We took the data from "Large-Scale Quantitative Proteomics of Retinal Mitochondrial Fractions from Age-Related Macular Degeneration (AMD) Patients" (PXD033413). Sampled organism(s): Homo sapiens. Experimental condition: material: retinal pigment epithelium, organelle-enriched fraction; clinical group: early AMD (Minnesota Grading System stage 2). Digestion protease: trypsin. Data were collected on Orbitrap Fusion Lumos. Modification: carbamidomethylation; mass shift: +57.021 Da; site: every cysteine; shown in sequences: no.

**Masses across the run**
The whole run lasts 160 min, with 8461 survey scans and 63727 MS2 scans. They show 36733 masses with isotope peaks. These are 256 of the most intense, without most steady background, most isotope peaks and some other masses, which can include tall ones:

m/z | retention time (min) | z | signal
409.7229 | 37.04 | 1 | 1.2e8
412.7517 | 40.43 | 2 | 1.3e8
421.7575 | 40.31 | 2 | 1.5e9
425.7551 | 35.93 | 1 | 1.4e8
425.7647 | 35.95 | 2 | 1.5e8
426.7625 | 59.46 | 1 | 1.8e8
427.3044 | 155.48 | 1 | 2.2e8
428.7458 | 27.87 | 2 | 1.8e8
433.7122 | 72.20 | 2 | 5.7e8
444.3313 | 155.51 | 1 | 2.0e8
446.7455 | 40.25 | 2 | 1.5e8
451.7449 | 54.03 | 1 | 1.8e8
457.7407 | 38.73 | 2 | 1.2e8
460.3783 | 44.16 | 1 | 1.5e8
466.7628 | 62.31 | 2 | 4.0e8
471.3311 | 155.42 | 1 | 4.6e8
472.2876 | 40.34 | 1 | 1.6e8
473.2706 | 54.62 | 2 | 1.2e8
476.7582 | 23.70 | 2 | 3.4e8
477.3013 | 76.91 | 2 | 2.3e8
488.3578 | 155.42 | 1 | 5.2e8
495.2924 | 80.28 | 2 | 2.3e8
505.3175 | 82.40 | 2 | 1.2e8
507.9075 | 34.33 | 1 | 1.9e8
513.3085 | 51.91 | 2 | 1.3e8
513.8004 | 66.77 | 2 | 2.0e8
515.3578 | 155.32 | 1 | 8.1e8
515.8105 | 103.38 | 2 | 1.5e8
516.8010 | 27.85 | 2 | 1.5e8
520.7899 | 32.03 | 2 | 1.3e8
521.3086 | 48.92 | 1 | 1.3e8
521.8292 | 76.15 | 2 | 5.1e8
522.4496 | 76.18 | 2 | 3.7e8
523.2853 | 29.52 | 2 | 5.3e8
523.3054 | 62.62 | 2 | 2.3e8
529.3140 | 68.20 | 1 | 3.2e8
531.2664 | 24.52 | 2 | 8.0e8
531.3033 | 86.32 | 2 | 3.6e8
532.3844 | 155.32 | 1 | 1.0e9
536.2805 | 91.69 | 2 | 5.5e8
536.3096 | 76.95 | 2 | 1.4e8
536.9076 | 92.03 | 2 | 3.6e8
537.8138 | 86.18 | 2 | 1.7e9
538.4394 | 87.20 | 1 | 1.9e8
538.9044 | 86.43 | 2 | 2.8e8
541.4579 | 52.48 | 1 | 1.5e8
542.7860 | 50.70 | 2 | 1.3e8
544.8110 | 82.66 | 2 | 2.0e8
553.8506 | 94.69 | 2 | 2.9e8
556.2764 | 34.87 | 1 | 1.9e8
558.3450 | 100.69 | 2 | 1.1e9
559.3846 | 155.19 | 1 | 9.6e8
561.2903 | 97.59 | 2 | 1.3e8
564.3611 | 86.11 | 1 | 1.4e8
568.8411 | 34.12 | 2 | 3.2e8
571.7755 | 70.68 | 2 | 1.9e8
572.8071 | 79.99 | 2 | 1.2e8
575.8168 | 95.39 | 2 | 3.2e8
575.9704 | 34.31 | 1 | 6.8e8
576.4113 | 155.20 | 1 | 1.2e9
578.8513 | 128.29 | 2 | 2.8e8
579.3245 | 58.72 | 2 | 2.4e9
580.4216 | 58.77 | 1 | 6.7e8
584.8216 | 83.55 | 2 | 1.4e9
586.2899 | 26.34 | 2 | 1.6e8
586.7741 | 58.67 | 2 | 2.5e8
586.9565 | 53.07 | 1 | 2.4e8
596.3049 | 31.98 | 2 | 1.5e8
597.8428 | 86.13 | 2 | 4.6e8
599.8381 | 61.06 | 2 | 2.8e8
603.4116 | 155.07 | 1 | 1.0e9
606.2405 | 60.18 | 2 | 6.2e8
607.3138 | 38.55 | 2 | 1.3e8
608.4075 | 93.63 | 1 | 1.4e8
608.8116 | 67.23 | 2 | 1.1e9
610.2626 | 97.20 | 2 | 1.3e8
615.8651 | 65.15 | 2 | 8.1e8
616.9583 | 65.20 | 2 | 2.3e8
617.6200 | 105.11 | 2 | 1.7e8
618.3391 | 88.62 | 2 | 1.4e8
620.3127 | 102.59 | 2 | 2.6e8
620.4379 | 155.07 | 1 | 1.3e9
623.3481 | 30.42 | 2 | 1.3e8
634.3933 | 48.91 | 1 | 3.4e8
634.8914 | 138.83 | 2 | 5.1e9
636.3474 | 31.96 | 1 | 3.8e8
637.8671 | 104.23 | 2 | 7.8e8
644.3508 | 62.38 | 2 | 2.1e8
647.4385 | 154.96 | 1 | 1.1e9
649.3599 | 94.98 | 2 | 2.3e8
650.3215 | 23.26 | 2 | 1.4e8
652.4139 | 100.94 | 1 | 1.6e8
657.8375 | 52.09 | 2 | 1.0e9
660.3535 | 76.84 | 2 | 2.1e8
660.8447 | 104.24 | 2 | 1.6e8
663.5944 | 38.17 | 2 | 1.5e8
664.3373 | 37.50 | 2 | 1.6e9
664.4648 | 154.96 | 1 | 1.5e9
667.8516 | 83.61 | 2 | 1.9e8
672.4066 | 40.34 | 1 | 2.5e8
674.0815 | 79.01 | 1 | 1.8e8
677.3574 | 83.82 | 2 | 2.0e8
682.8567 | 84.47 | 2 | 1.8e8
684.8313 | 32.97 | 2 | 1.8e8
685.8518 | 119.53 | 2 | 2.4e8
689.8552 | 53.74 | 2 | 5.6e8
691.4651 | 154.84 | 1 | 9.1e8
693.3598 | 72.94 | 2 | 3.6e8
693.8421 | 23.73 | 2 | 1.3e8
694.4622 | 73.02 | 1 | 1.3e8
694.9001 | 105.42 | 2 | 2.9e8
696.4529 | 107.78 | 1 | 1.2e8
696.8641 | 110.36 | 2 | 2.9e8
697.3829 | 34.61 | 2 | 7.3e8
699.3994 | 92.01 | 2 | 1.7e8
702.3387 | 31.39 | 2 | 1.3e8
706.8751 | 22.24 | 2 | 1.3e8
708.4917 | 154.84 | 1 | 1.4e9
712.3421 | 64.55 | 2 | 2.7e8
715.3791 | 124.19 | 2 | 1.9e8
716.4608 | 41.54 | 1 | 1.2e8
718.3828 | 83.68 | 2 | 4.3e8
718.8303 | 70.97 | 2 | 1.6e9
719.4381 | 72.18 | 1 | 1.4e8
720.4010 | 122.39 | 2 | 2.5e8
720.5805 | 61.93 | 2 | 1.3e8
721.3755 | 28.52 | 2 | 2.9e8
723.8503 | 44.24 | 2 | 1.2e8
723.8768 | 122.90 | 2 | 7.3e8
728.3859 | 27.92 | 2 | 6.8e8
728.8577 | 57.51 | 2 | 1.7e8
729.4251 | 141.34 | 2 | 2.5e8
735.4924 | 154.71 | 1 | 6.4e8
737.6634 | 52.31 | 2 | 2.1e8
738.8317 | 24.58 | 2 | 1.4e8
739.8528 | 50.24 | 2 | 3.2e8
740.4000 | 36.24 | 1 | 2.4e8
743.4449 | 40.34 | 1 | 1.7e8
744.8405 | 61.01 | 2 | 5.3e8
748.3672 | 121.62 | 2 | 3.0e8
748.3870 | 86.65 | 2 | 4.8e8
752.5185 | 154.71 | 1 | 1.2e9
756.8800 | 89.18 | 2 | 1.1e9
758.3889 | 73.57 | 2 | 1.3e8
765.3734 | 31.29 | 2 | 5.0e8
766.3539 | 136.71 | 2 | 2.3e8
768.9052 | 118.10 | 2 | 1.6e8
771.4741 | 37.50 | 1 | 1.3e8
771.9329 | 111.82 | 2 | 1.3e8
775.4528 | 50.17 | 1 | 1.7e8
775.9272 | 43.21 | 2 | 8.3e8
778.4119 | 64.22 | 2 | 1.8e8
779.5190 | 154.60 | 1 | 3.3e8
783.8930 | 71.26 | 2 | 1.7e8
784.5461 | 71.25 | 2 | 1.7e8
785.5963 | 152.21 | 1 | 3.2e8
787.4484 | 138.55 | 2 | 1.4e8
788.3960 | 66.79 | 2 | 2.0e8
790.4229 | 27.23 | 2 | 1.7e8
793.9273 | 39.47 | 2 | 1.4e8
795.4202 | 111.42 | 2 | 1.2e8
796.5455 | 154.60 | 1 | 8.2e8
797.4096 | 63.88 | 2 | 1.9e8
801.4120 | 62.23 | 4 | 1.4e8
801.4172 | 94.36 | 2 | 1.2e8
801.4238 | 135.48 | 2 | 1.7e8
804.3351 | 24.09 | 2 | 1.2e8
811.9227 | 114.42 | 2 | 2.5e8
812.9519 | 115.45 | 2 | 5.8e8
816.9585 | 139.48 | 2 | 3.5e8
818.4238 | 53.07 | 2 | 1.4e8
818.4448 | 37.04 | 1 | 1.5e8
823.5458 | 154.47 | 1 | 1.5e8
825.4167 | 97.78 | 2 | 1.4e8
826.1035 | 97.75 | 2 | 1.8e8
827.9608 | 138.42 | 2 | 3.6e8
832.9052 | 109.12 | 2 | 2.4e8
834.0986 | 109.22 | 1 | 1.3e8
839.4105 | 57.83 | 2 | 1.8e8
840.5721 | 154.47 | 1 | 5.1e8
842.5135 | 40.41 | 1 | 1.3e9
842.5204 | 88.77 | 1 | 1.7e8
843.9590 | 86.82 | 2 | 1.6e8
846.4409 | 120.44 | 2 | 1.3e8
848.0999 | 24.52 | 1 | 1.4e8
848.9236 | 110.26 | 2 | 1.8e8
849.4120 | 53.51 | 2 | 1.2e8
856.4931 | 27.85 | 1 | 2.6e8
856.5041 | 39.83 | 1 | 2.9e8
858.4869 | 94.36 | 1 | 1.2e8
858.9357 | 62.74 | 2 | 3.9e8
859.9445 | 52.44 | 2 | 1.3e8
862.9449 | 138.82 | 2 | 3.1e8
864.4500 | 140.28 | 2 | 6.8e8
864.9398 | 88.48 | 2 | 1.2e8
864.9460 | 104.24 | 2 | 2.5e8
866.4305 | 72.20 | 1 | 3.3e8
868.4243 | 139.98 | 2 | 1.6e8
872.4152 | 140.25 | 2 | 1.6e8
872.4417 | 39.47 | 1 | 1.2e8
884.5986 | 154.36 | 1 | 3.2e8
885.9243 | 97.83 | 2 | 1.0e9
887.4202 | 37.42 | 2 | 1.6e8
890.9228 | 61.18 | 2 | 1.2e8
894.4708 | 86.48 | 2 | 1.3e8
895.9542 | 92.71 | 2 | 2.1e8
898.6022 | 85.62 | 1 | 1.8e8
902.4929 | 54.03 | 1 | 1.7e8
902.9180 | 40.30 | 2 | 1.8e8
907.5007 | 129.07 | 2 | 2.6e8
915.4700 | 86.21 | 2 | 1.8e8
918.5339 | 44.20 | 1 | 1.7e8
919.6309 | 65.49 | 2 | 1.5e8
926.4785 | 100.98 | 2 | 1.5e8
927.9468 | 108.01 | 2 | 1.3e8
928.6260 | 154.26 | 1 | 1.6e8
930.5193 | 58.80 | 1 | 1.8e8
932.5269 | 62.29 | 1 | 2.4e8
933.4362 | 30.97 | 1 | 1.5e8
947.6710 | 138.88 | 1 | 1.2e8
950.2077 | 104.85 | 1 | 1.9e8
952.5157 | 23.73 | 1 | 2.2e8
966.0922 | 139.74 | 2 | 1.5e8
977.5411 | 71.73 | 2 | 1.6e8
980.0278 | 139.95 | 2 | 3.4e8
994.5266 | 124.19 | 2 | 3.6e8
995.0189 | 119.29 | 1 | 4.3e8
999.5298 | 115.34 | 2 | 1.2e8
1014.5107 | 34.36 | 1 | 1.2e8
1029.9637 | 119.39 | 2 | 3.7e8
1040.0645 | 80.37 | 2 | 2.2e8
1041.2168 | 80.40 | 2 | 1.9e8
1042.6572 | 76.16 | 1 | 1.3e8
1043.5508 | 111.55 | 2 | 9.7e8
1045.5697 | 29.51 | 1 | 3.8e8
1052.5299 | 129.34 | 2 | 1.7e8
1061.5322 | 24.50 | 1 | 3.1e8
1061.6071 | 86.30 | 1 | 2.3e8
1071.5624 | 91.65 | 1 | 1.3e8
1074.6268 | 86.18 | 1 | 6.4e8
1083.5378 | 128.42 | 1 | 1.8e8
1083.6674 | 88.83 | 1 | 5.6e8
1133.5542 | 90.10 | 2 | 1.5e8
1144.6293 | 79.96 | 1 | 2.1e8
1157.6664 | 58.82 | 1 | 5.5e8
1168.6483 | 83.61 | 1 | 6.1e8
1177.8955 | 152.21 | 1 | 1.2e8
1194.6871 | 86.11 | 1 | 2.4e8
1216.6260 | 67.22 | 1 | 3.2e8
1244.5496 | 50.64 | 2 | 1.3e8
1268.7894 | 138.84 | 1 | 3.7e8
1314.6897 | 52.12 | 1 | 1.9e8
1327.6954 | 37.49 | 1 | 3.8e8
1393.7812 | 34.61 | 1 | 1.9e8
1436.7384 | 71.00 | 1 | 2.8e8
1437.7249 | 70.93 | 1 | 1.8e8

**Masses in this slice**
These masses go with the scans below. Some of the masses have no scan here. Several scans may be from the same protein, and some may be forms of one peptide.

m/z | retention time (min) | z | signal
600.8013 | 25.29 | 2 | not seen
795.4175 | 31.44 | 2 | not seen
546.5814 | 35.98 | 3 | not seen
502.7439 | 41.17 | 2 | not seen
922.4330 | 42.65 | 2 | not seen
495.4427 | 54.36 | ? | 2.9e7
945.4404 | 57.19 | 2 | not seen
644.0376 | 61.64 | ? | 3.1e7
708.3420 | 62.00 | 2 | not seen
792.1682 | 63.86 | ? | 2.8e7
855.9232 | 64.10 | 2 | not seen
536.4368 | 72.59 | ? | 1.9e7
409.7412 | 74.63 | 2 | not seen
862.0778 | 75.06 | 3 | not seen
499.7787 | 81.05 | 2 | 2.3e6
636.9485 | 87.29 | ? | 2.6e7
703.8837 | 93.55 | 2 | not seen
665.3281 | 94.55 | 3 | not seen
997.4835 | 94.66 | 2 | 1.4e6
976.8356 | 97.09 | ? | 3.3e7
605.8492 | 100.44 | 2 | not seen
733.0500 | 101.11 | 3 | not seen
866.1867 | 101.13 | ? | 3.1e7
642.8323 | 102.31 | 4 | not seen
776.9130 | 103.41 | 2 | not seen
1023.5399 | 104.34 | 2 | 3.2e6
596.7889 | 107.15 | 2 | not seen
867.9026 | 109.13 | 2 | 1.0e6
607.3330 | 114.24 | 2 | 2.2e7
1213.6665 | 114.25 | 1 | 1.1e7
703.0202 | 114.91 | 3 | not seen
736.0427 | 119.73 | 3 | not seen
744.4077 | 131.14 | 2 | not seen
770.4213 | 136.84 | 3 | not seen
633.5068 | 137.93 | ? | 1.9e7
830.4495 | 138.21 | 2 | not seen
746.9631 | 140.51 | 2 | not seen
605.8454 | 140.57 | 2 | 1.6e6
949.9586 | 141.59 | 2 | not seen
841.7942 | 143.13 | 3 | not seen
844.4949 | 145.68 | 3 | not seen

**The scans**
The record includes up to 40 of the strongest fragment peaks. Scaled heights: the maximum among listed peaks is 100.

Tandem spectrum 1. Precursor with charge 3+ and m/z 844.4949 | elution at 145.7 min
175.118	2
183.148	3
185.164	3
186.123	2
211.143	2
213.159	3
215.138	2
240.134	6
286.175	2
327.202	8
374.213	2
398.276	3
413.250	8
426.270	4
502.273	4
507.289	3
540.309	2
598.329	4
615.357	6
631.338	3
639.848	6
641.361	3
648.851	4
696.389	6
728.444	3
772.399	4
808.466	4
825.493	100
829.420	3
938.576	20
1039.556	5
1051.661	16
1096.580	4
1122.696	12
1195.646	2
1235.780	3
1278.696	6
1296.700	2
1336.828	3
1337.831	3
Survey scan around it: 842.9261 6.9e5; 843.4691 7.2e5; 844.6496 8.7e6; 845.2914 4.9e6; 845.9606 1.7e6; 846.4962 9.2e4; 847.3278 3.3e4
Explained peaks:
m/z 175.118: y1
m/z 183.148: int PI-CO
m/z 185.164: a2
m/z 211.143: int PI
m/z 213.159: b2
m/z 215.138: int TL
m/z 286.175: int TLA
m/z 327.202: b3
m/z 374.213: y3
m/z 398.276: a4
m/z 413.250: y7 2+
m/z 426.270: b4
m/z 502.273: y4
m/z 540.309: b5
m/z 598.329: y5-NH3
m/z 615.357: y5
m/z 641.361: b6
m/z 728.444: y6
m/z 772.399: b7
m/z 808.466: y7-NH3
m/z 825.493: y7
m/z 829.420: b8
m/z 938.576: y8
m/z 1039.556: b10
m/z 1051.661: y9
m/z 1096.580: b11
m/z 1122.696: y10
m/z 1195.646: b12
m/z 1235.780: y11
m/z 1296.700: b13
m/z 1336.828: y12
m/z 1337.831: y12 13C
First choice: VLNVNTMGPIGVTLALLPLLQQAR - near certain, 99%
Protein: Retinol dehydrogenase 5 (RDH5, Q92781)

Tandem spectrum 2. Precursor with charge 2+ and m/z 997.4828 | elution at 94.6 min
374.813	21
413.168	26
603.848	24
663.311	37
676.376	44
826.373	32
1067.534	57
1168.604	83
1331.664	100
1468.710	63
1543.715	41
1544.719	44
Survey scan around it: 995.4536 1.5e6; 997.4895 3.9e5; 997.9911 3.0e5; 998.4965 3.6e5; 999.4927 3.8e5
Explained peaks:
m/z 413.168: b4
m/z 663.311: b6
m/z 676.376: y6
m/z 826.373: b7
m/z 1168.604: y10
m/z 1331.664: y11
m/z 1468.710: y12
First choice: APDELHYTYLDTFGRPV - very likely, 90%
Protein: Dolichyl-diphosphooligosaccharide--protein glycosyltransferase subunit 1 (RPN1, P04843)

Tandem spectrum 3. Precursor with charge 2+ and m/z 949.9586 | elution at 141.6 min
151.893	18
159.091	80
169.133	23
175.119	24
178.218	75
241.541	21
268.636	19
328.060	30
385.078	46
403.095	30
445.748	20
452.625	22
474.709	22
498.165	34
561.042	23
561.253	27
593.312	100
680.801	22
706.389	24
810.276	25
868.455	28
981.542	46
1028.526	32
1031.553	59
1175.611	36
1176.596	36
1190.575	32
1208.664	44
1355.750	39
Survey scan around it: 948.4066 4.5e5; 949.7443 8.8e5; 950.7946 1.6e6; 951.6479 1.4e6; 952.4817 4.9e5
Explained peaks:
m/z 159.091: immonium W
m/z 593.312: y5
m/z 706.389: y6
m/z 1031.553: y9
m/z 1175.611: y11
First choice: YTWSWGSPDILPMFAK - very likely, 90%
Protein: GPI ethanolamine phosphate transferase 1 (PIGN, O95427)

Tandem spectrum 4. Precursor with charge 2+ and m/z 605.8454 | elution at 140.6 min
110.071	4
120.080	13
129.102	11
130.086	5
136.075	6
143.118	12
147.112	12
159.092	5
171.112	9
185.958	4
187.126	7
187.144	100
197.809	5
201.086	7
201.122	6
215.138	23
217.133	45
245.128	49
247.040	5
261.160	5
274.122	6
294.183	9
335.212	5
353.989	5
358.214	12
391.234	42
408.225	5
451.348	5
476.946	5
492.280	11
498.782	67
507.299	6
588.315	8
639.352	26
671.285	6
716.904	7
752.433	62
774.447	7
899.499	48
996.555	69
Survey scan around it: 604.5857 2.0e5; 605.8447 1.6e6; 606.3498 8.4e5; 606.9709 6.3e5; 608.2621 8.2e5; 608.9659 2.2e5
Explained peaks:
m/z 120.080: immonium F
m/z 129.102: y1-H2O
m/z 130.086: y1-NH3
m/z 147.112: y1
m/z 187.144: a2
m/z 215.138: b2
m/z 217.133: int PF-CO
m/z 245.128: int PF
m/z 261.160: int FL
m/z 294.183: y2
m/z 358.214: int LPF
m/z 391.234: y3
m/z 408.225: int FLF
m/z 492.280: y4
m/z 498.782: y8 2+
m/z 639.352: y5
m/z 752.433: y6
m/z 899.499: y7
m/z 996.555: y8
First choice: TLPFLFTPFK - near certain, 99%
Protein: GPI ethanolamine phosphate transferase 1 (PIGN, O95427)

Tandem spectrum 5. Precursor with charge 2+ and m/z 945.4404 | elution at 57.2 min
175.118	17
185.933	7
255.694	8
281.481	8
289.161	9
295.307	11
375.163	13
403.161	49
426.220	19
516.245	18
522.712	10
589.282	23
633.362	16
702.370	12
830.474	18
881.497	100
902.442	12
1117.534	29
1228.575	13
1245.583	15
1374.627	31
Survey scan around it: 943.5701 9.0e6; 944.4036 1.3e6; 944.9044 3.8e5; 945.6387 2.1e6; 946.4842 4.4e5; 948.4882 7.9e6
Explained peaks:
m/z 175.118: y1
m/z 289.161: y2
m/z 375.163: a3
m/z 403.161: b3
m/z 426.220: y3
m/z 516.245: b4
m/z 589.282: y4
m/z 702.370: y5
m/z 902.442: y7
m/z 1117.534: y9
m/z 1228.575: y10-NH3
m/z 1245.583: y10
m/z 1374.627: y11
First choice: [-17.0265]-QQYIEQSQAEIYHNR - near certain, 99%
Protein: Complex I assembly factor TIMMDC1, mitochondrial (TIMMDC1, Q9NPL8)

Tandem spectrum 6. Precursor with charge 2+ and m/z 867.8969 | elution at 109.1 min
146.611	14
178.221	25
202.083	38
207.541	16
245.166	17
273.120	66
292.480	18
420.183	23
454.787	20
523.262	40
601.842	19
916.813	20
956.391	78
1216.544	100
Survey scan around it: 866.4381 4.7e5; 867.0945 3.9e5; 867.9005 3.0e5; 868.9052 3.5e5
Explained peaks:
m/z 202.083: b2
m/z 273.120: b3
m/z 523.262: y5
m/z 956.391: y9
m/z 1216.544: y11
First choice: SNAFVFITGCDSGFGR - very likely, 90%
Protein: Retinol dehydrogenase 5 (RDH5, Q92781)

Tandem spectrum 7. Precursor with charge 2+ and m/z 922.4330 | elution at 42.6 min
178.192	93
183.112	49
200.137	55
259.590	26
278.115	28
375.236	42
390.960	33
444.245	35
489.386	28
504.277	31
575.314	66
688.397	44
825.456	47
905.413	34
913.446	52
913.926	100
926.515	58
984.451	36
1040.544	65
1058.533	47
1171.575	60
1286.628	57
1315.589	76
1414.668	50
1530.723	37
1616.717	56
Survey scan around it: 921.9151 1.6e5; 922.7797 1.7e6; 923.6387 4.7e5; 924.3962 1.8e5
Explained peaks:
m/z 200.137: a2
m/z 375.236: y3
m/z 504.277: y4
m/z 575.314: y5
m/z 688.397: y6
m/z 825.456: y7
m/z 913.926: precursor-NH3 2+
m/z 926.515: y8
m/z 1040.544: y9
m/z 1171.575: y10
m/z 1286.628: y11
m/z 1414.668: y12
m/z 1616.717: y14
First choice: QVSDQDMNTHLAEISR - near certain, 99%
Protein: Plexin-B2 (PLXNB2, O15031)

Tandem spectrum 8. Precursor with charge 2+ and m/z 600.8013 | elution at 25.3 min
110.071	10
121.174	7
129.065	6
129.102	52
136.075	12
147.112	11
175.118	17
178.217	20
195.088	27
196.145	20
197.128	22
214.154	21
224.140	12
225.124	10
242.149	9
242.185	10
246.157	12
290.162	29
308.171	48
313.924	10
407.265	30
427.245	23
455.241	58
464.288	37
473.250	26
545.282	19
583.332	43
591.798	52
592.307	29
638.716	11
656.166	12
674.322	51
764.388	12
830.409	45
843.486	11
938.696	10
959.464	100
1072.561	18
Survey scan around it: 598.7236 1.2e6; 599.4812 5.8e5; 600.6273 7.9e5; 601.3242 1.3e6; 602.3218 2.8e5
Explained peaks:
m/z 175.118: y1
m/z 214.154: a2
m/z 224.140: b2-H2O
m/z 225.124: b2-NH3
m/z 242.149: b2
m/z 246.157: y2
m/z 545.282: y5
m/z 591.798: precursor-H2O 2+
m/z 674.322: y6
m/z 830.409: y8
m/z 959.464: y9
First choice: QLEGVENANAR - near certain, 99%
Protein: Transmembrane and coiled-coil domains protein 2 (TMCC2, O75069)

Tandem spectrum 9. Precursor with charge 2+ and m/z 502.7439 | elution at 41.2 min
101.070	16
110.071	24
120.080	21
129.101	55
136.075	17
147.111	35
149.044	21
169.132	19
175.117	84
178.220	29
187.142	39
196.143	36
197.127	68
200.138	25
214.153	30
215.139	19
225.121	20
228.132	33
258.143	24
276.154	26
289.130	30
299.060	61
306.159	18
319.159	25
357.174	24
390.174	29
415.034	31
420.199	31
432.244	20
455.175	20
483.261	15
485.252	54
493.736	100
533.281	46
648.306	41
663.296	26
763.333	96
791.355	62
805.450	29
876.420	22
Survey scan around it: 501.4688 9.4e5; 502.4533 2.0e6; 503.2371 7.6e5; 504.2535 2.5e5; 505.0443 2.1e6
Explained peaks:
m/z 101.070: a1
m/z 175.117: y1
m/z 200.138: int LN-CO
m/z 214.153: a2
m/z 225.121: b2-NH3
m/z 228.132: int LN
m/z 289.130: y2-NH3
m/z 306.159: y2
m/z 357.174: b3
m/z 420.199: y3
m/z 455.175: b4-NH3
m/z 493.736: precursor-H2O 2+
m/z 533.281: y4
m/z 648.306: y5
m/z 763.333: y6
m/z 876.420: y7
First choice: QLDDLNMR - near certain, 99%
Protein: Utrophin (UTRN, P46939)

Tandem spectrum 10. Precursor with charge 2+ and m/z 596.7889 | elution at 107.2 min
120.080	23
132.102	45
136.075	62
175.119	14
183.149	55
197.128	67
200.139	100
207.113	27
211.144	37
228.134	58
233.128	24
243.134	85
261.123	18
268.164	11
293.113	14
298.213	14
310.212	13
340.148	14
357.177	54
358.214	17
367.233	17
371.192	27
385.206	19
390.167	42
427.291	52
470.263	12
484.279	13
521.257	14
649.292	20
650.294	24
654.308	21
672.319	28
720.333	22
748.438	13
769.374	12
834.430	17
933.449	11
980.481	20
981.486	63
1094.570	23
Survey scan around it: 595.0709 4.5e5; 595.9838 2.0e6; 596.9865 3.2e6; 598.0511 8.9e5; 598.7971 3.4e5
Explained peaks:
m/z 132.102: y1
m/z 136.075: immonium Y
m/z 200.139: a2
m/z 228.134: b2
m/z 233.128: int PY-CO
m/z 243.134: y2-H2O
m/z 261.123: int PY
m/z 293.113: int YE
m/z 340.148: b3-NH3
m/z 357.177: b3
m/z 390.167: int PYE
m/z 470.263: b4
m/z 521.257: y4
m/z 654.308: b6-H2O
m/z 672.319: b6
m/z 769.374: b7
First choice: NIEIDSPYEI - near certain, 99%
Protein: Dolichyl-diphosphooligosaccharide--protein glycosyltransferase subunit 1 (RPN1, P04843)

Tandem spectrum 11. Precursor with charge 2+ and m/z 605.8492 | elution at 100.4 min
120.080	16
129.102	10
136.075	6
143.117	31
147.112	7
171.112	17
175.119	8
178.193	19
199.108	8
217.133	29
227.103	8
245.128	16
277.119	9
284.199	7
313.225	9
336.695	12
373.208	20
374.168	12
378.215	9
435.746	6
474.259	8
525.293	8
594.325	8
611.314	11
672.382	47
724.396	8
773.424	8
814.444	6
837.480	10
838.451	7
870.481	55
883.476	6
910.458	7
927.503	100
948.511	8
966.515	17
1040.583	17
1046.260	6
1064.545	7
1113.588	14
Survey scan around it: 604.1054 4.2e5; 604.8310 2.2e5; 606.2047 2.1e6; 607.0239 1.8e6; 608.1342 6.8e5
Explained peaks:
m/z 143.117: a2
m/z 171.112: b2
m/z 175.119: y1
m/z 199.108: int PT
m/z 284.199: b3
m/z 336.695: y5 2+
m/z 378.215: y6-H2O 2+
m/z 435.746: y7 2+
m/z 672.382: y5
m/z 773.424: y6
m/z 870.481: y7
m/z 927.503: y8
m/z 1040.583: y9
First choice: GIIGPTPWLTR - near certain, 99%
Protein: Retinol dehydrogenase 5 (RDH5, Q92781)

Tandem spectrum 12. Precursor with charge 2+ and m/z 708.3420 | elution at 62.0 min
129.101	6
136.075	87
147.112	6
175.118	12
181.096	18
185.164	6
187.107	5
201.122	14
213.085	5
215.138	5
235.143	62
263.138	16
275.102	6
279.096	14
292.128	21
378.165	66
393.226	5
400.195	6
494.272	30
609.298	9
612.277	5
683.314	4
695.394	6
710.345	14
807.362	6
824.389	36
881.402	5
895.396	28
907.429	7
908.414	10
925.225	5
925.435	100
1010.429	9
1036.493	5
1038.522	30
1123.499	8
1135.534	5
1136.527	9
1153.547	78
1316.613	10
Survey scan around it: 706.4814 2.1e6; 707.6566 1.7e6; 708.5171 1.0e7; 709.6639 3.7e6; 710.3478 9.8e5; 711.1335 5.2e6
Explained peaks:
m/z 136.075: immonium Y
m/z 175.118: y1
m/z 215.138: int IT
m/z 235.143: a2
m/z 263.138: b2
m/z 279.096: int YD
m/z 378.165: b3
m/z 393.226: y3
m/z 494.272: y4
m/z 609.298: y5
m/z 710.345: y6
m/z 807.362: y7-NH3
m/z 824.389: y7
m/z 907.429: y8-H2O
m/z 908.414: y8-NH3
m/z 925.435: y8
m/z 1038.522: y9
m/z 1135.534: y10-H2O
m/z 1136.527: y10-NH3
m/z 1153.547: y10
m/z 1316.613: y11
First choice: VYDITNTDTFAR - near certain, 99%
Protein: Ras-related protein Rab-5C (RAB5C, P51148)

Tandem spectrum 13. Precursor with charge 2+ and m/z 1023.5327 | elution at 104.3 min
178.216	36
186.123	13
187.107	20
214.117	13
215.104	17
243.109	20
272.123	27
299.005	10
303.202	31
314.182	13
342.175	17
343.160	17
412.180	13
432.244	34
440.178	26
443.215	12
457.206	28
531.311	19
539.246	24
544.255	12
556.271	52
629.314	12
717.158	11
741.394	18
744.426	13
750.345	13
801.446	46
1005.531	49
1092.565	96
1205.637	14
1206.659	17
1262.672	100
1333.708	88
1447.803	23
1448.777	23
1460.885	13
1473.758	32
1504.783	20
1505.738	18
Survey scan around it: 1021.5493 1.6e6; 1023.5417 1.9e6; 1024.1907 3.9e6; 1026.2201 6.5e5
Explained peaks:
m/z 187.107: a2
m/z 214.117: int GGV
m/z 215.104: b2
m/z 272.123: b3
m/z 303.202: y3
m/z 343.160: b4
m/z 432.244: y4
m/z 440.178: b5-H2O
m/z 531.311: y5
m/z 539.246: b6-H2O
m/z 744.426: y8
m/z 801.446: y9
m/z 1005.531: y11
m/z 1092.565: y12
m/z 1262.672: y14
m/z 1333.708: y15
First choice: DVGAN[+0.9840]VRAGISGFGGGVVEGVK - very likely, 90%
Protein: Transmembrane and coiled-coil domains protein 2 (TMCC2, O75069)

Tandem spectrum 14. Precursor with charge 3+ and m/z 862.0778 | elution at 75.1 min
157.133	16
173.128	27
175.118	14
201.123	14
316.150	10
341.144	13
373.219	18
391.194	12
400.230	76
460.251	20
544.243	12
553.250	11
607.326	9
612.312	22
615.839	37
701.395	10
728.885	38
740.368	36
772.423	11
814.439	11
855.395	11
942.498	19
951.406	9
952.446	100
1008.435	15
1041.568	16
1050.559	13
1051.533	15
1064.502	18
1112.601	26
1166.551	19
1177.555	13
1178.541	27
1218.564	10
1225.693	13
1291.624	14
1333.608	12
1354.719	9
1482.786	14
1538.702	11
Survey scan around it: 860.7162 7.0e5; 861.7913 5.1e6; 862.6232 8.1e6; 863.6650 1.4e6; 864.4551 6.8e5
Explained peaks:
m/z 173.128: a2
m/z 175.118: y1
m/z 201.123: b2
m/z 316.150: int SLD
m/z 341.144: int DPQ
m/z 400.230: y3
m/z 544.243: b12-H2O 2+
m/z 553.250: b12 2+
m/z 612.312: y5
m/z 740.368: y7
m/z 855.395: y8
m/z 951.406: b10
m/z 952.446: y9
m/z 1008.435: b11
m/z 1051.533: y10
m/z 1166.551: y11
m/z 1218.564: b13
First choice: SLPAGHGDTDGPISLDVPDGAPDPQR - near certain, 99%
Protein: Transmembrane and coiled-coil domains protein 2 (TMCC2, O75069)

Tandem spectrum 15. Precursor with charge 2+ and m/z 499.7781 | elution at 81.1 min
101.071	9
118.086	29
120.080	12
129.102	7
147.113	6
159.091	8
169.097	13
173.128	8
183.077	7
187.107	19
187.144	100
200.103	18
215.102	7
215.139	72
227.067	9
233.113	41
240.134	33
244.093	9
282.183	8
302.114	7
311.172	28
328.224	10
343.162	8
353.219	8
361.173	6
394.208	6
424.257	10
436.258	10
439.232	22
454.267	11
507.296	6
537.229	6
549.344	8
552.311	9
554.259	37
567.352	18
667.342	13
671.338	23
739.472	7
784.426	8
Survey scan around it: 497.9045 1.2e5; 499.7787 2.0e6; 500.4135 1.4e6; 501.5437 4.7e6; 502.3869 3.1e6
Explained peaks:
m/z 101.071: immonium Q
m/z 118.086: y1
m/z 169.097: int PA
m/z 187.144: a2
m/z 200.103: int AQ
m/z 215.102: y2-H2O
m/z 215.139: b2
m/z 233.113: y2
m/z 240.134: int PAA
m/z 244.093: int QD
m/z 282.183: int LPA
m/z 311.172: int PAAA
m/z 328.224: b3
m/z 343.162: y3-H2O
m/z 353.219: int LPAA
m/z 361.173: y3
m/z 439.232: int PAAAQ
m/z 549.344: b6-H2O
m/z 554.259: int PAAAQD
m/z 567.352: b6
m/z 671.338: y7
m/z 784.426: y8
First choice: TILPAAAQDV - near certain, 99%
Protein: Dolichyl-diphosphooligosaccharide--protein glycosyltransferase subunit 1 (RPN1, P04843)

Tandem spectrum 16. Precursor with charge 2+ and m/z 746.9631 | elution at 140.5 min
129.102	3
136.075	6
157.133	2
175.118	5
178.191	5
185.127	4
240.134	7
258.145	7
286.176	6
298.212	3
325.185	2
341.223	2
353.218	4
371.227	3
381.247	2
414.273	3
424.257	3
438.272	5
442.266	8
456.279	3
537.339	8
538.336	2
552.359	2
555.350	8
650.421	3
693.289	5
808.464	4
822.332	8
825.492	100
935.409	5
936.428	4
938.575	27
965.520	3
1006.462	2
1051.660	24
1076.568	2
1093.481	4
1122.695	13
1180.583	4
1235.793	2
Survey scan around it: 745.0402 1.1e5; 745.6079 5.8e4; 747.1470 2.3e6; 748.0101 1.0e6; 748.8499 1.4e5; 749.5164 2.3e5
Against scan 1, this peptide measures about 1038.55 Da lighter. Shared peaks include that scan's y1, y7, y8, y9, y10 and y11. Shifted by that mass: that scan's b13 to 258.145 (b3 here).
Explained peaks:
m/z 129.102: a2
m/z 157.133: int LA-CO
m/z 175.118: y1
m/z 185.127: int LA
m/z 240.134: b3-H2O
m/z 258.145: b3
m/z 286.176: int TLA
m/z 298.212: int LAL
m/z 353.218: b4-H2O
m/z 371.227: b4
m/z 414.273: a5
m/z 424.257: b5-H2O
m/z 442.266: b5
m/z 537.339: b6-H2O
m/z 555.350: b6
m/z 650.421: b7-H2O
m/z 808.464: y7-NH3
m/z 825.492: y7
m/z 938.575: y8
m/z 1051.660: y9
m/z 1122.695: y10
m/z 1235.793: y11
First choice: GVTLALLPLLQQAR - very likely, 90%
Protein: Retinol dehydrogenase 5 (RDH5, Q92781)

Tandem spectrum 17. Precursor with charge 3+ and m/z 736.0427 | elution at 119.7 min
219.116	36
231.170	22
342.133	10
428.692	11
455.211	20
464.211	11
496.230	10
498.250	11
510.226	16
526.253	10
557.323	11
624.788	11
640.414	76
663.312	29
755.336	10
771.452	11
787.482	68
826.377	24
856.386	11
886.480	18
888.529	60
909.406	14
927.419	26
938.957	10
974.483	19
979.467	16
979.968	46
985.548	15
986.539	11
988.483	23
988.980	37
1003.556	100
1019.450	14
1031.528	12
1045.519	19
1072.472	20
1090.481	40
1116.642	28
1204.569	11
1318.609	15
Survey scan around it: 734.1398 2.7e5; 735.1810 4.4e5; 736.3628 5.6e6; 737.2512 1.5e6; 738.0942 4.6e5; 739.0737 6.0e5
Compared with scan 2, this peptide measures about 212.16 Da heavier. Recurring here: scan 2's b6 and b7. Moved by the same mass: that scan's y6 to 888.529 (y8 here).
Explained peaks:
m/z 231.170: y2
m/z 455.211: b8-H2O 2+
m/z 464.211: b8 2+
m/z 526.253: b5
m/z 640.414: y6
m/z 663.312: b6
m/z 755.336: int PDELHY
m/z 787.482: y7
m/z 826.377: b7
m/z 888.529: y8
m/z 909.406: b8-H2O
m/z 927.419: b8
m/z 938.957: b16 2+
m/z 979.467: b17-H2O 2+
m/z 979.968: b17-NH3 2+
m/z 985.548: y9-H2O
m/z 986.539: y9-NH3
m/z 988.483: b17 2+
m/z 988.980: b17 2+ 13C
m/z 1003.556: y9
m/z 1072.472: b9-H2O
m/z 1090.481: b9
m/z 1116.642: y10
m/z 1318.609: b11
First choice: APDELHYTYLDTFGRPVIV - near certain, 99%
Protein: Dolichyl-diphosphooligosaccharide--protein glycosyltransferase subunit 1 (RPN1, P04843)

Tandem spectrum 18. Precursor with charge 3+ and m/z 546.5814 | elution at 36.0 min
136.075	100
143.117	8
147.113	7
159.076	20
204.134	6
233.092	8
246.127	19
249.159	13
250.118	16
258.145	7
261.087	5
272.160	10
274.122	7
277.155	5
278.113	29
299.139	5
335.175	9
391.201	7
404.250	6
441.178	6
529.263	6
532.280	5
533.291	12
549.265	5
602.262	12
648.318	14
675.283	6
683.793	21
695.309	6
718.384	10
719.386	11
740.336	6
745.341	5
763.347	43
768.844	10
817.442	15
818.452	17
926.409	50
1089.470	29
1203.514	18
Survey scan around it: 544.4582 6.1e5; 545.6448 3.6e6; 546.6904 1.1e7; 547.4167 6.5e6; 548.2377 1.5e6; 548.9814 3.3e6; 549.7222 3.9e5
Explained peaks:
m/z 136.075: immonium Y
m/z 147.113: y1
m/z 159.076: b2
m/z 249.159: int LY-CO
m/z 250.118: int YN-CO
m/z 258.145: y2-H2O
m/z 272.160: b3
m/z 277.155: int LY
m/z 278.113: int YN
m/z 404.250: y3
m/z 441.178: int YNY
m/z 533.291: y4
m/z 549.265: b5
m/z 602.262: y9 2+
m/z 648.318: y5
m/z 675.283: y10-NH3 2+
m/z 683.793: y10 2+
m/z 740.336: y11 2+
m/z 745.341: y6-H2O
m/z 763.347: y6
m/z 768.844: y12 2+
m/z 926.409: y7
m/z 1089.470: y8
m/z 1203.514: y9
First choice: TGLYNYYDDEKEK - near certain, 99%
Protein: Serpin H1 (SERPINH1, P50454)

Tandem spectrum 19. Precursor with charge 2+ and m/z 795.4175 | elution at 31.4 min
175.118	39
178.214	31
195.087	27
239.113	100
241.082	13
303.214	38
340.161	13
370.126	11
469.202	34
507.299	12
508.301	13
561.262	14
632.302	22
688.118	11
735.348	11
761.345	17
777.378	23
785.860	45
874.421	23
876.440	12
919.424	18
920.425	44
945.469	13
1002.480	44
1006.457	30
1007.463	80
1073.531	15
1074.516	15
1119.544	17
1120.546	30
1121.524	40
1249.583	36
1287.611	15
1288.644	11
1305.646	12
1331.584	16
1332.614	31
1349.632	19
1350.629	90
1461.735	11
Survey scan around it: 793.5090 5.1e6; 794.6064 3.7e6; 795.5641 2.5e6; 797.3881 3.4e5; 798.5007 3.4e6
Explained peaks:
m/z 175.118: y1
m/z 303.214: y2
m/z 561.262: y9 2+
m/z 777.378: y6
m/z 876.440: y7
m/z 1121.524: y9
m/z 1287.611: b12
m/z 1305.646: y11
m/z 1461.735: y13
First choice: KGVAINMVTEEDKR - near certain, 99%
Protein: Eukaryotic initiation factor 4A-I (EIF4A1, P60842)

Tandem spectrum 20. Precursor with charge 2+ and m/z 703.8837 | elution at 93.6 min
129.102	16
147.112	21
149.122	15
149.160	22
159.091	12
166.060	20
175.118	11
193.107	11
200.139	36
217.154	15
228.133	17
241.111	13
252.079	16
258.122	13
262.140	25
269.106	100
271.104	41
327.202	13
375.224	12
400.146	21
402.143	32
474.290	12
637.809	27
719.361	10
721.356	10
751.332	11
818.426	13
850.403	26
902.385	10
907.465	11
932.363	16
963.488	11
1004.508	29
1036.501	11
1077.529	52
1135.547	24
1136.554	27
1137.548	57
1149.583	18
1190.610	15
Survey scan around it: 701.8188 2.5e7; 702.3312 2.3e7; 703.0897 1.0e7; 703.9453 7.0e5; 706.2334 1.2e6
Explained peaks:
m/z 200.139: a2
m/z 217.154: y2
m/z 228.133: b2
m/z 327.202: b3
m/z 721.356: b6
m/z 1077.529: b9
m/z 1190.610: b10
First choice: NLVEQHIQDIVV - likely, 80%; none of these - long shot, 20%
Protein: Dolichyl-diphosphooligosaccharide--protein glycosyltransferase subunit 1 (RPN1, P04843), if the peptide is right

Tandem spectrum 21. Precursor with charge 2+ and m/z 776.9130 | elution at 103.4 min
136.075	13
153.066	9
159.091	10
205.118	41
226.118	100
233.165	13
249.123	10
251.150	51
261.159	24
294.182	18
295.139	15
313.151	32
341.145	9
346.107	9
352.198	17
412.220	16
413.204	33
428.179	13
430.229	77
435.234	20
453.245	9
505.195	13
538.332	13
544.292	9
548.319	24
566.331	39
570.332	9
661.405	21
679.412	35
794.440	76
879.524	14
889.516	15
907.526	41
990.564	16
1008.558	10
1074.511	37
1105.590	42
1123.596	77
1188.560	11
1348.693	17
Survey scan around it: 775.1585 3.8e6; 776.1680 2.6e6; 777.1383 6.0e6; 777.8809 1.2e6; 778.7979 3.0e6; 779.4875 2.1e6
Explained peaks:
m/z 205.118: y2
m/z 226.118: int PQ
m/z 251.150: b2
m/z 295.139: int PQS-H2O
m/z 313.151: int PQS
m/z 341.145: int DPQ
m/z 352.198: b3
m/z 412.220: y4-H2O
m/z 413.204: y4-NH3
m/z 428.179: int DPQS
m/z 430.229: y4
m/z 435.234: b4-H2O
m/z 453.245: b4
m/z 538.332: a5
m/z 548.319: b5-H2O
m/z 566.331: b5
m/z 661.405: b6-H2O
m/z 679.412: b6
m/z 794.440: b7
m/z 879.524: a8
m/z 889.516: b8-H2O
m/z 907.526: b8
m/z 990.564: b9-H2O
m/z 1105.590: b10-H2O
m/z 1123.596: b10
First choice: LHTTLLDITDPQSV - near certain, 99%
Protein: Retinol dehydrogenase 5 (RDH5, Q92781)

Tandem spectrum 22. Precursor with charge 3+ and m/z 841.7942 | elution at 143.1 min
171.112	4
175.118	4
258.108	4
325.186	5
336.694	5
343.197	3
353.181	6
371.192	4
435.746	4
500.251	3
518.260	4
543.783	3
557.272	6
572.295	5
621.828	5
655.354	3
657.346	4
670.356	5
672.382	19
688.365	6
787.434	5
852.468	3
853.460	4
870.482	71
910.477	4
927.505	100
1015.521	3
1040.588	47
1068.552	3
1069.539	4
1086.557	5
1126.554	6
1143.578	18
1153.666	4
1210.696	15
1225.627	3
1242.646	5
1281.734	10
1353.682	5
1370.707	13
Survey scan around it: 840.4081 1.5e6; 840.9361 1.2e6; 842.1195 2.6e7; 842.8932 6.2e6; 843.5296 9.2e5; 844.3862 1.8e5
Relative to scan 11, the neutral mass is about 1312.68 Da heavier. Recurring here: scan 11's y1, y5, y5 2+, y7, y7 2+, y8 and y9.
Explained peaks:
m/z 171.112: int GL
m/z 175.118: y1
m/z 258.108: b3
m/z 336.694: y5 2+
m/z 343.197: a4
m/z 353.181: b4-H2O
m/z 371.192: b4
m/z 435.746: y7 2+
m/z 500.251: b5-H2O
m/z 518.260: b5
m/z 557.272: b6-H2O
m/z 655.354: y5-NH3
m/z 670.356: b7-H2O
m/z 672.382: y5
m/z 688.365: b7
m/z 787.434: b8
m/z 852.468: y7-H2O
m/z 853.460: y7-NH3
m/z 870.482: y7
m/z 910.477: y8-NH3
m/z 927.505: y8
m/z 1015.521: b10
m/z 1040.588: y9
m/z 1068.552: b11-H2O
m/z 1069.539: b11-NH3
m/z 1086.557: b11
m/z 1126.554: b12-NH3
m/z 1143.578: b12
m/z 1153.666: y10
m/z 1210.696: y11
m/z 1225.627: b13-NH3
m/z 1242.646: b13
m/z 1281.734: y12
m/z 1353.682: b15-NH3
m/z 1370.707: b15
First choice: EAGLFGLVNNAGVAGIIGPTPWLTR - near certain, 99%
Protein: Retinol dehydrogenase 5 (RDH5, Q92781)

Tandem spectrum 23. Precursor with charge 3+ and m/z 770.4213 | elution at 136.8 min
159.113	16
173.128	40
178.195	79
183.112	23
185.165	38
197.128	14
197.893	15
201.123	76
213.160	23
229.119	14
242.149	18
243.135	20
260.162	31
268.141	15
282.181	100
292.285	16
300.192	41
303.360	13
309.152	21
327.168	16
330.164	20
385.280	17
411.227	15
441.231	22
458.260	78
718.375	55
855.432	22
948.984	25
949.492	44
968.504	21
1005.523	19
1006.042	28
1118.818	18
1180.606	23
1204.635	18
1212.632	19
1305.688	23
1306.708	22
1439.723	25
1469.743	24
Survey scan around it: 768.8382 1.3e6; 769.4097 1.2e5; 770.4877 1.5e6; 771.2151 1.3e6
Explained peaks:
m/z 173.128: a2
m/z 183.112: b2-H2O
m/z 185.165: int VI-CO
m/z 201.123: b2
m/z 213.160: int VI
m/z 229.119: int VE
m/z 242.149: y2-H2O
m/z 243.135: y2-NH3
m/z 260.162: y2
m/z 282.181: b3-H2O
m/z 300.192: b3
m/z 330.164: int VET
m/z 441.231: y4-NH3
m/z 458.260: y4
m/z 718.375: y6
m/z 855.432: y7
m/z 948.984: y16 2+
m/z 949.492: y16 2+ 13C
m/z 968.504: y8
m/z 1005.523: y17 2+
m/z 1204.635: y10
m/z 1305.688: y11
First choice: ISVIVETVYTHVLHPYPTQI - near certain, 99%
Protein: Dolichyl-diphosphooligosaccharide--protein glycosyltransferase subunit 1 (RPN1, P04843)

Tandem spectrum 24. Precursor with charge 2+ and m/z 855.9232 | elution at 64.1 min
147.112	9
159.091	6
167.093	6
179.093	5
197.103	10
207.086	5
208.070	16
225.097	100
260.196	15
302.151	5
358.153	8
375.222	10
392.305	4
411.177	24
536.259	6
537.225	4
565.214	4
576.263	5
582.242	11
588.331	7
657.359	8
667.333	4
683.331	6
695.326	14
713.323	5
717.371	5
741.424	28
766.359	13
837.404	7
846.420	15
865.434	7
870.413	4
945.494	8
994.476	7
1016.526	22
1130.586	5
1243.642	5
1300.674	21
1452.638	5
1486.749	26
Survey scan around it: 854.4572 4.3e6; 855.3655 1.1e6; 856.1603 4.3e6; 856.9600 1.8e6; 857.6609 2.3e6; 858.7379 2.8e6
Explained peaks:
m/z 147.112: y1
m/z 159.091: immonium W
m/z 197.103: a2
m/z 207.086: b2-H2O
m/z 225.097: b2
m/z 260.196: y2
m/z 375.222: y3
m/z 411.177: b3
m/z 565.214: b5-NH3
m/z 582.242: b5
m/z 588.331: y5
m/z 667.333: a6
m/z 695.326: b6
m/z 717.371: y6
m/z 766.359: b7
m/z 846.420: y7
m/z 865.434: b8
m/z 945.494: y8
m/z 994.476: b9
m/z 1016.526: y9
m/z 1243.642: y11
m/z 1300.674: y12
m/z 1486.749: y13
First choice: SHWGNIAVEENVDLK - near certain, 99%
Protein: Dolichyl-diphosphooligosaccharide--protein glycosyltransferase subunit 1 (RPN1, P04843)

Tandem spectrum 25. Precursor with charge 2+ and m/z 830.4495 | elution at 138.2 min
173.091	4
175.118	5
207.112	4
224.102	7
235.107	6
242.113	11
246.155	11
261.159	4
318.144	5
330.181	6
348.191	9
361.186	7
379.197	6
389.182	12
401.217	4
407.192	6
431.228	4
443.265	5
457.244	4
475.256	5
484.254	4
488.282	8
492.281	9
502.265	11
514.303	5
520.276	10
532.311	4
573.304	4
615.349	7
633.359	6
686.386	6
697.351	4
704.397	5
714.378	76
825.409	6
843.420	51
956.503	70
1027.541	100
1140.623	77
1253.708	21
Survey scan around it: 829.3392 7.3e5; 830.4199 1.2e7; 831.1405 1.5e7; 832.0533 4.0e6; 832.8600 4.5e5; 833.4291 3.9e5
Explained peaks:
m/z 173.091: b2
m/z 175.118: y1
m/z 207.112: int SF-CO
m/z 235.107: int SF
m/z 242.113: b3-H2O
m/z 246.155: y2
m/z 261.159: int FL
m/z 330.181: int SFL-H2O
m/z 348.191: int SFL
m/z 379.197: a4
m/z 389.182: b4-H2O
m/z 407.192: b4
m/z 488.282: y4
m/z 492.281: a5
m/z 502.265: b5-H2O
m/z 520.276: b5
m/z 615.349: b6-H2O
m/z 633.359: b6
m/z 686.386: b7-H2O
m/z 697.351: y6-NH3
m/z 704.397: b7
m/z 714.378: y6
m/z 825.409: y7-H2O
m/z 843.420: y7
m/z 956.503: y8
m/z 1027.541: y9
m/z 1140.623: y10
m/z 1253.708: y11
First choice: ATSFLLALEPELEAR - near certain, 99%
Protein: Dolichyl-diphosphooligosaccharide--protein glycosyltransferase subunit 1 (RPN1, P04843)

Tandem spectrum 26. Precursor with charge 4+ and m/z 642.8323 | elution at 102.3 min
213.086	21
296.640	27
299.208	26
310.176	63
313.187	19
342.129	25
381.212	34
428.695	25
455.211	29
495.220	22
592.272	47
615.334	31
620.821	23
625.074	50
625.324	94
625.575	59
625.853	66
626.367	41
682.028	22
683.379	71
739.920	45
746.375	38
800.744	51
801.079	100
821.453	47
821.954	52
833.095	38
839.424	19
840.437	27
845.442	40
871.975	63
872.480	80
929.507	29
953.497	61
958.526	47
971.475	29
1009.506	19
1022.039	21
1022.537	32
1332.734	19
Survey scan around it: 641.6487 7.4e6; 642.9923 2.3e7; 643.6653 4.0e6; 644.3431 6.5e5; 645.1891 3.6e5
Explained peaks:
m/z 310.176: y2
m/z 342.129: int PDE
m/z 381.212: y3
m/z 455.211: b8-H2O 2+
m/z 495.220: int DELH
m/z 592.272: int PDELH
m/z 625.074: y21 4+
m/z 625.324: y21 4+ 13C
m/z 625.575: y21 4+ 13C2
m/z 683.379: y12 2+
m/z 739.920: y13 2+
m/z 800.744: y20 3+
m/z 801.079: y20 3+ 13C
m/z 821.453: y14 2+
m/z 821.954: y14 2+ 13C
m/z 833.095: y21 3+
m/z 871.975: y15 2+
m/z 872.480: y15 2+ 13C
m/z 1022.039: y17 2+
m/z 1022.537: y17 2+ 13C
First choice: APDELHYTYLDTFGRPVIVAYK - very likely, 90%
Protein: Dolichyl-diphosphooligosaccharide--protein glycosyltransferase subunit 1 (RPN1, P04843)

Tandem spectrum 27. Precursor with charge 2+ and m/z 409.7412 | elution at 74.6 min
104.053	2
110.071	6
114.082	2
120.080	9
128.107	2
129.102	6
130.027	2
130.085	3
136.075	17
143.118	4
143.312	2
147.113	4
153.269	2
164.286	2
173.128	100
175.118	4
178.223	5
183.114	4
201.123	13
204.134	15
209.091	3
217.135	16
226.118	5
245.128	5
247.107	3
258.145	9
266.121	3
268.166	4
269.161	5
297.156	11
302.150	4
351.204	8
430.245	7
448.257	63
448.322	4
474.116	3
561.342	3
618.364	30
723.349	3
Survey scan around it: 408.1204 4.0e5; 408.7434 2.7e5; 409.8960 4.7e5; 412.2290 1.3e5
Explained peaks:
m/z 120.080: immonium F
m/z 129.102: y1-H2O
m/z 130.085: y1-NH3
m/z 147.113: y1
m/z 173.128: a2
m/z 183.114: b2-H2O
m/z 201.123: b2
m/z 204.134: y2
m/z 217.135: int PF-CO
m/z 245.128: int PF
m/z 258.145: b3
m/z 268.166: int GLP
m/z 302.150: int PFG
m/z 351.204: y3
m/z 430.245: y4-H2O
m/z 448.257: y4
m/z 561.342: y5
m/z 618.364: y6
First choice: SLGLPFGK - near certain, 99%
Protein: Polypyrimidine tract-binding protein 1 (PTBP1, P26599) (or a close relative)

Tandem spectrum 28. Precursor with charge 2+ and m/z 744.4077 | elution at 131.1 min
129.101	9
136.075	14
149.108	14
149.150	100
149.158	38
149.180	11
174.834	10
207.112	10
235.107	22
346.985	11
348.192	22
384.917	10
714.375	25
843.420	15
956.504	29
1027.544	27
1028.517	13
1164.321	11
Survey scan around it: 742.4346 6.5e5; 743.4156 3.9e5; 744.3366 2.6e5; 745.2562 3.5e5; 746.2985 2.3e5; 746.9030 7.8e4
Compared with scan 25, the neutral mass is about 172.08 Da lighter. Recurring here: scan 25's y6, y7, y8 and y9. Moved by the same mass: that scan's b4 to 235.107 (b2 here), b5 to 348.192 (b3 here).
Explained peaks:
m/z 207.112: a2
m/z 235.107: b2
m/z 348.192: b3
m/z 714.375: y6
m/z 843.420: y7
m/z 956.504: y8
m/z 1027.544: y9
First choice: SFLLALEPELEAR - near certain, 99%
Protein: Dolichyl-diphosphooligosaccharide--protein glycosyltransferase subunit 1 (RPN1, P04843)

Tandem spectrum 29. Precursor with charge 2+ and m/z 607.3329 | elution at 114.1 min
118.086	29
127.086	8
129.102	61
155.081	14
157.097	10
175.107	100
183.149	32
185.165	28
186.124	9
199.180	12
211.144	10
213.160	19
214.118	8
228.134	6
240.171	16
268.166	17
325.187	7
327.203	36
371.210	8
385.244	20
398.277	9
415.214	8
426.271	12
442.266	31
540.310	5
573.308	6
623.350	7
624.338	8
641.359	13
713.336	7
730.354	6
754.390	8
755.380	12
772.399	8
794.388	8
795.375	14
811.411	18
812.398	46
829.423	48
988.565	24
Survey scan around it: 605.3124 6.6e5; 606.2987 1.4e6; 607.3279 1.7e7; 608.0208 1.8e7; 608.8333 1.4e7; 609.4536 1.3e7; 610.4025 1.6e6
Against scan 1, this peptide measures about 1317.81 Da lighter. The peaks in common include scan 1's b2, b3, b4, b5, b6, b7 and b8.
Explained peaks:
m/z 118.086: y1
m/z 127.086: int GP-CO
m/z 155.081: int GP
m/z 157.097: y2-H2O
m/z 175.107: y2
m/z 183.149: int PI-CO
m/z 185.165: a2
m/z 186.124: int NV-CO
m/z 211.144: int PI
m/z 213.160: b2
m/z 214.118: int NV
m/z 228.134: int LN
m/z 268.166: int GPI
m/z 325.187: int GPIG
m/z 327.203: b3
m/z 385.244: y4
m/z 398.277: a4
m/z 426.271: b4
m/z 442.266: y5
m/z 540.310: b5
m/z 573.308: y6
m/z 623.350: b6-H2O
m/z 624.338: b6-NH3
m/z 641.359: b6
m/z 754.390: b7-H2O
m/z 755.380: b7-NH3
m/z 772.399: b7
m/z 811.411: b8-H2O
m/z 812.398: b8-NH3
m/z 829.423: b8
First choice: VLNVNTMGPIGV - near certain, 99%
Protein: Retinol dehydrogenase 5 (RDH5, Q92781)

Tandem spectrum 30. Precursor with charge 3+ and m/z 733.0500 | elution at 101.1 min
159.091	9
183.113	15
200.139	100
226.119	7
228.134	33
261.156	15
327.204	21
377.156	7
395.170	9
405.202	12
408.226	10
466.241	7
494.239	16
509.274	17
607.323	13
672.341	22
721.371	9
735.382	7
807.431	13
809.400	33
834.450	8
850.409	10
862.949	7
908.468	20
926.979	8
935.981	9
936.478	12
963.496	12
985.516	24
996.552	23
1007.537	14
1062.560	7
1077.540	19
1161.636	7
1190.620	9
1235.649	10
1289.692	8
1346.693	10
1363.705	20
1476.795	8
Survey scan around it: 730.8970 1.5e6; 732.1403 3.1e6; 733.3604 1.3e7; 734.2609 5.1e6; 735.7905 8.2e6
Explained peaks:
m/z 200.139: a2
m/z 228.134: b2
m/z 261.156: y2
m/z 327.204: b3
m/z 377.156: int EQH-H2O
m/z 395.170: int EQH
m/z 405.202: y6 2+
m/z 408.226: y3
m/z 494.239: int VEQH
m/z 509.274: y4
m/z 672.341: y5
m/z 721.371: b6
m/z 807.431: y13 2+
m/z 809.400: y6
m/z 834.450: b7
m/z 862.949: y14-NH3 2+
m/z 908.468: y7
m/z 926.979: y15-H2O 2+
m/z 935.981: y15 2+
m/z 936.478: y15 2+ 13C
m/z 985.516: y16 2+
m/z 1007.537: y8
m/z 1077.540: b9
m/z 1190.620: b10
m/z 1235.649: y10
m/z 1289.692: b11
m/z 1346.693: y11-NH3
m/z 1363.705: y11
m/z 1476.795: y12
First choice: NLVEQHIQDIVVHYTFNK - near certain, 99%
Protein: Dolichyl-diphosphooligosaccharide--protein glycosyltransferase subunit 1 (RPN1, P04843)

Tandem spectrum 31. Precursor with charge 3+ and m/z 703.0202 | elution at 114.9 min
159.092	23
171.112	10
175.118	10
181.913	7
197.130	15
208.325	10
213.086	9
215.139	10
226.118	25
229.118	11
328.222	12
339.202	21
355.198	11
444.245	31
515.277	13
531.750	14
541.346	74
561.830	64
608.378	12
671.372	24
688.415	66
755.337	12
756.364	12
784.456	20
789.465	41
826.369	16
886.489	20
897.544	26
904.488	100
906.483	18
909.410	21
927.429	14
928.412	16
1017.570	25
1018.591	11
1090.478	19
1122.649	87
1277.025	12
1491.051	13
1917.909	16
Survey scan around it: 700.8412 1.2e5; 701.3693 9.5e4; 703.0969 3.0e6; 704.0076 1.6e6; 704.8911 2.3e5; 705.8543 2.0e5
Compared with scan 17, this peptide measures about 99.07 Da lighter. Recurring here: that scan's b7, b8 and b9. Moved by the same mass: that scan's y6 to 541.346 (y5 here), y7 to 688.415 (y6 here), y8 to 789.465 (y7 here), y9 to 904.488 (y8 here), y10 to 1017.570 (y9 here).
Explained peaks:
m/z 197.130: int PV
m/z 213.086: int PD
m/z 229.118: int LD
m/z 328.222: y3
m/z 541.346: y5
m/z 688.415: y6
m/z 755.337: int PDELHY
m/z 789.465: y7
m/z 826.369: b7
m/z 886.489: y8-H2O
m/z 904.488: y8
m/z 909.410: b8-H2O
m/z 927.429: b8
m/z 1017.570: y9
m/z 1090.478: b9
First choice: APDELHYTYLDTFGRPVI - very likely, 90%
Protein: Dolichyl-diphosphooligosaccharide--protein glycosyltransferase subunit 1 (RPN1, P04843)

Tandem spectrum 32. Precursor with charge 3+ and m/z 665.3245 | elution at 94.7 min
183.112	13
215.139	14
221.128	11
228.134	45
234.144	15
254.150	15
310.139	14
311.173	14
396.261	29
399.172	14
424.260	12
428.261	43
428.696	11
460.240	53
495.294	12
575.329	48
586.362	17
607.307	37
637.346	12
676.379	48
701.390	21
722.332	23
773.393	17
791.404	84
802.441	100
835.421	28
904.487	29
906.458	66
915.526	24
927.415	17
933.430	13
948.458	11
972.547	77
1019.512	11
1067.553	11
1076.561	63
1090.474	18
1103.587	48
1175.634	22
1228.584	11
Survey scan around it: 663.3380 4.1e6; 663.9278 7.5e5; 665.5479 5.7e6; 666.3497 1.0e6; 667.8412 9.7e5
Relative to scan 31, this peptide measures about 113.09 Da lighter. The peaks in common include that scan's b8 and b9. Shifted by that mass: scan 31's y3 to 215.139 (y2 here), y5 to 428.261 (y4 here), y6 to 575.329 (y5 here), y7 to 676.379 (y6 here), y8 to 791.404 (y7 here).
Explained peaks:
m/z 215.139: y2
m/z 428.261: y4
m/z 575.329: y5
m/z 676.379: y6
m/z 773.393: y7-H2O
m/z 791.404: y7
m/z 904.487: y8
m/z 927.415: b8
m/z 1067.553: y9
m/z 1090.474: b9
First choice: APDELHYTYLDTFGRPV - very likely, 90%
Protein: Dolichyl-diphosphooligosaccharide--protein glycosyltransferase subunit 1 (RPN1, P04843)

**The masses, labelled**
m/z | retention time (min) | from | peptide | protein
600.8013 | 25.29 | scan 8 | QLEGVENANAR | TMCC2
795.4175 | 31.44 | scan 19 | KGVAINMVTEEDKR | EIF4A1
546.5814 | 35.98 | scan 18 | TGLYNYYDDEKEK | SERPINH1
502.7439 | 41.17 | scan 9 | QLDDLNMR | UTRN
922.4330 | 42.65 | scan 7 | QVSDQDMNTHLAEISR | PLXNB2
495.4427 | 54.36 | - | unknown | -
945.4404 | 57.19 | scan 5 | [-17.0265]-QQYIEQSQAEIYHNR | TIMMDC1
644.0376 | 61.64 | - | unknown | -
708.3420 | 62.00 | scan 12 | VYDITNTDTFAR | RAB5C
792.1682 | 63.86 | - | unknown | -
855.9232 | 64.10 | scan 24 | SHWGNIAVEENVDLK | RPN1
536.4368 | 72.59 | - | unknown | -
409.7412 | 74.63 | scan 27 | SLGLPFGK | PTBP1 (or a close relative)
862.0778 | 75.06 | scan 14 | SLPAGHGDTDGPISLDVPDGAPDPQR | TMCC2
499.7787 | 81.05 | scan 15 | TILPAAAQDV | RPN1
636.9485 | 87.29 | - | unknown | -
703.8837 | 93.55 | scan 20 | NLVEQHIQDIVV (uncertain) | RPN1, if the peptide is right
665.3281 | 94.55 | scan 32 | APDELHYTYLDTFGRPV | RPN1
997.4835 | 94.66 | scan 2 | APDELHYTYLDTFGRPV | RPN1
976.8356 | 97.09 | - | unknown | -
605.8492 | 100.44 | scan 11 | GIIGPTPWLTR | RDH5
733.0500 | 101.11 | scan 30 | NLVEQHIQDIVVHYTFNK | RPN1
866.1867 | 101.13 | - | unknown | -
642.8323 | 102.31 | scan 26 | APDELHYTYLDTFGRPVIVAYK | RPN1
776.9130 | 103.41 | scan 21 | LHTTLLDITDPQSV | RDH5
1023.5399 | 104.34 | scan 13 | DVGAN[+0.9840]VRAGISGFGGGVVEGVK | TMCC2
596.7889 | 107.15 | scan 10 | NIEIDSPYEI | RPN1
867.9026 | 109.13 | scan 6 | SNAFVFITGCDSGFGR | RDH5
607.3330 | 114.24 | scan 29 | VLNVNTMGPIGV | RDH5
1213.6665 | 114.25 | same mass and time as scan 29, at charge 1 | VLNVNTMGPIGV | RDH5
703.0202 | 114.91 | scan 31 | APDELHYTYLDTFGRPVI | RPN1
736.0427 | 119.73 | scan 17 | APDELHYTYLDTFGRPVIV | RPN1
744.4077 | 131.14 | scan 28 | SFLLALEPELEAR | RPN1
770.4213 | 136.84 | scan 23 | ISVIVETVYTHVLHPYPTQI | RPN1
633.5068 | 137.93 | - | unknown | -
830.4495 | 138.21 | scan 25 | ATSFLLALEPELEAR | RPN1
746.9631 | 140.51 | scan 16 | GVTLALLPLLQQAR | RDH5
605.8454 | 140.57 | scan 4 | TLPFLFTPFK | PIGN
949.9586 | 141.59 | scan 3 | YTWSWGSPDILPMFAK | PIGN
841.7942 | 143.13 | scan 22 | EAGLFGLVNNAGVAGIIGPTPWLTR | RDH5
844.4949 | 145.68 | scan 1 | VLNVNTMGPIGVTLALLPLLQQAR | RDH5

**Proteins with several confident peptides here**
- Scans 1, 6, 11, 16, 21, 22 and 29: 7 peptides of Retinol dehydrogenase 5 (RDH5, Q92781). These scans cover residues 27-42, 76-89, 102-126 and 132-155 of its 318 residues.
- Scans 2, 10, 15, 17, 23, 24, 25, 26, 28, 30, 31 and 32: 11 peptides of Dolichyl-diphosphooligosaccharide--protein glycosyltransferase subunit 1 (RPN1, P04843). These scans cover residues 66-80, 127-146, 237-251, 282-291, 380-389, 392-413 and 415-432 of its 607 residues. Scan 20 may belong here too.
- Scans 3 and 4: 2 peptides of GPI ethanolamine phosphate transferase 1 (PIGN, O95427). These scans cover residues 132-147 and 382-391 of its 931 residues.
- Scans 8, 13 and 14: 3 peptides of Transmembrane and coiled-coil domains protein 2 (TMCC2, O75069). These scans cover residues 259-284, 386-407 and 630-640 of its 709 residues.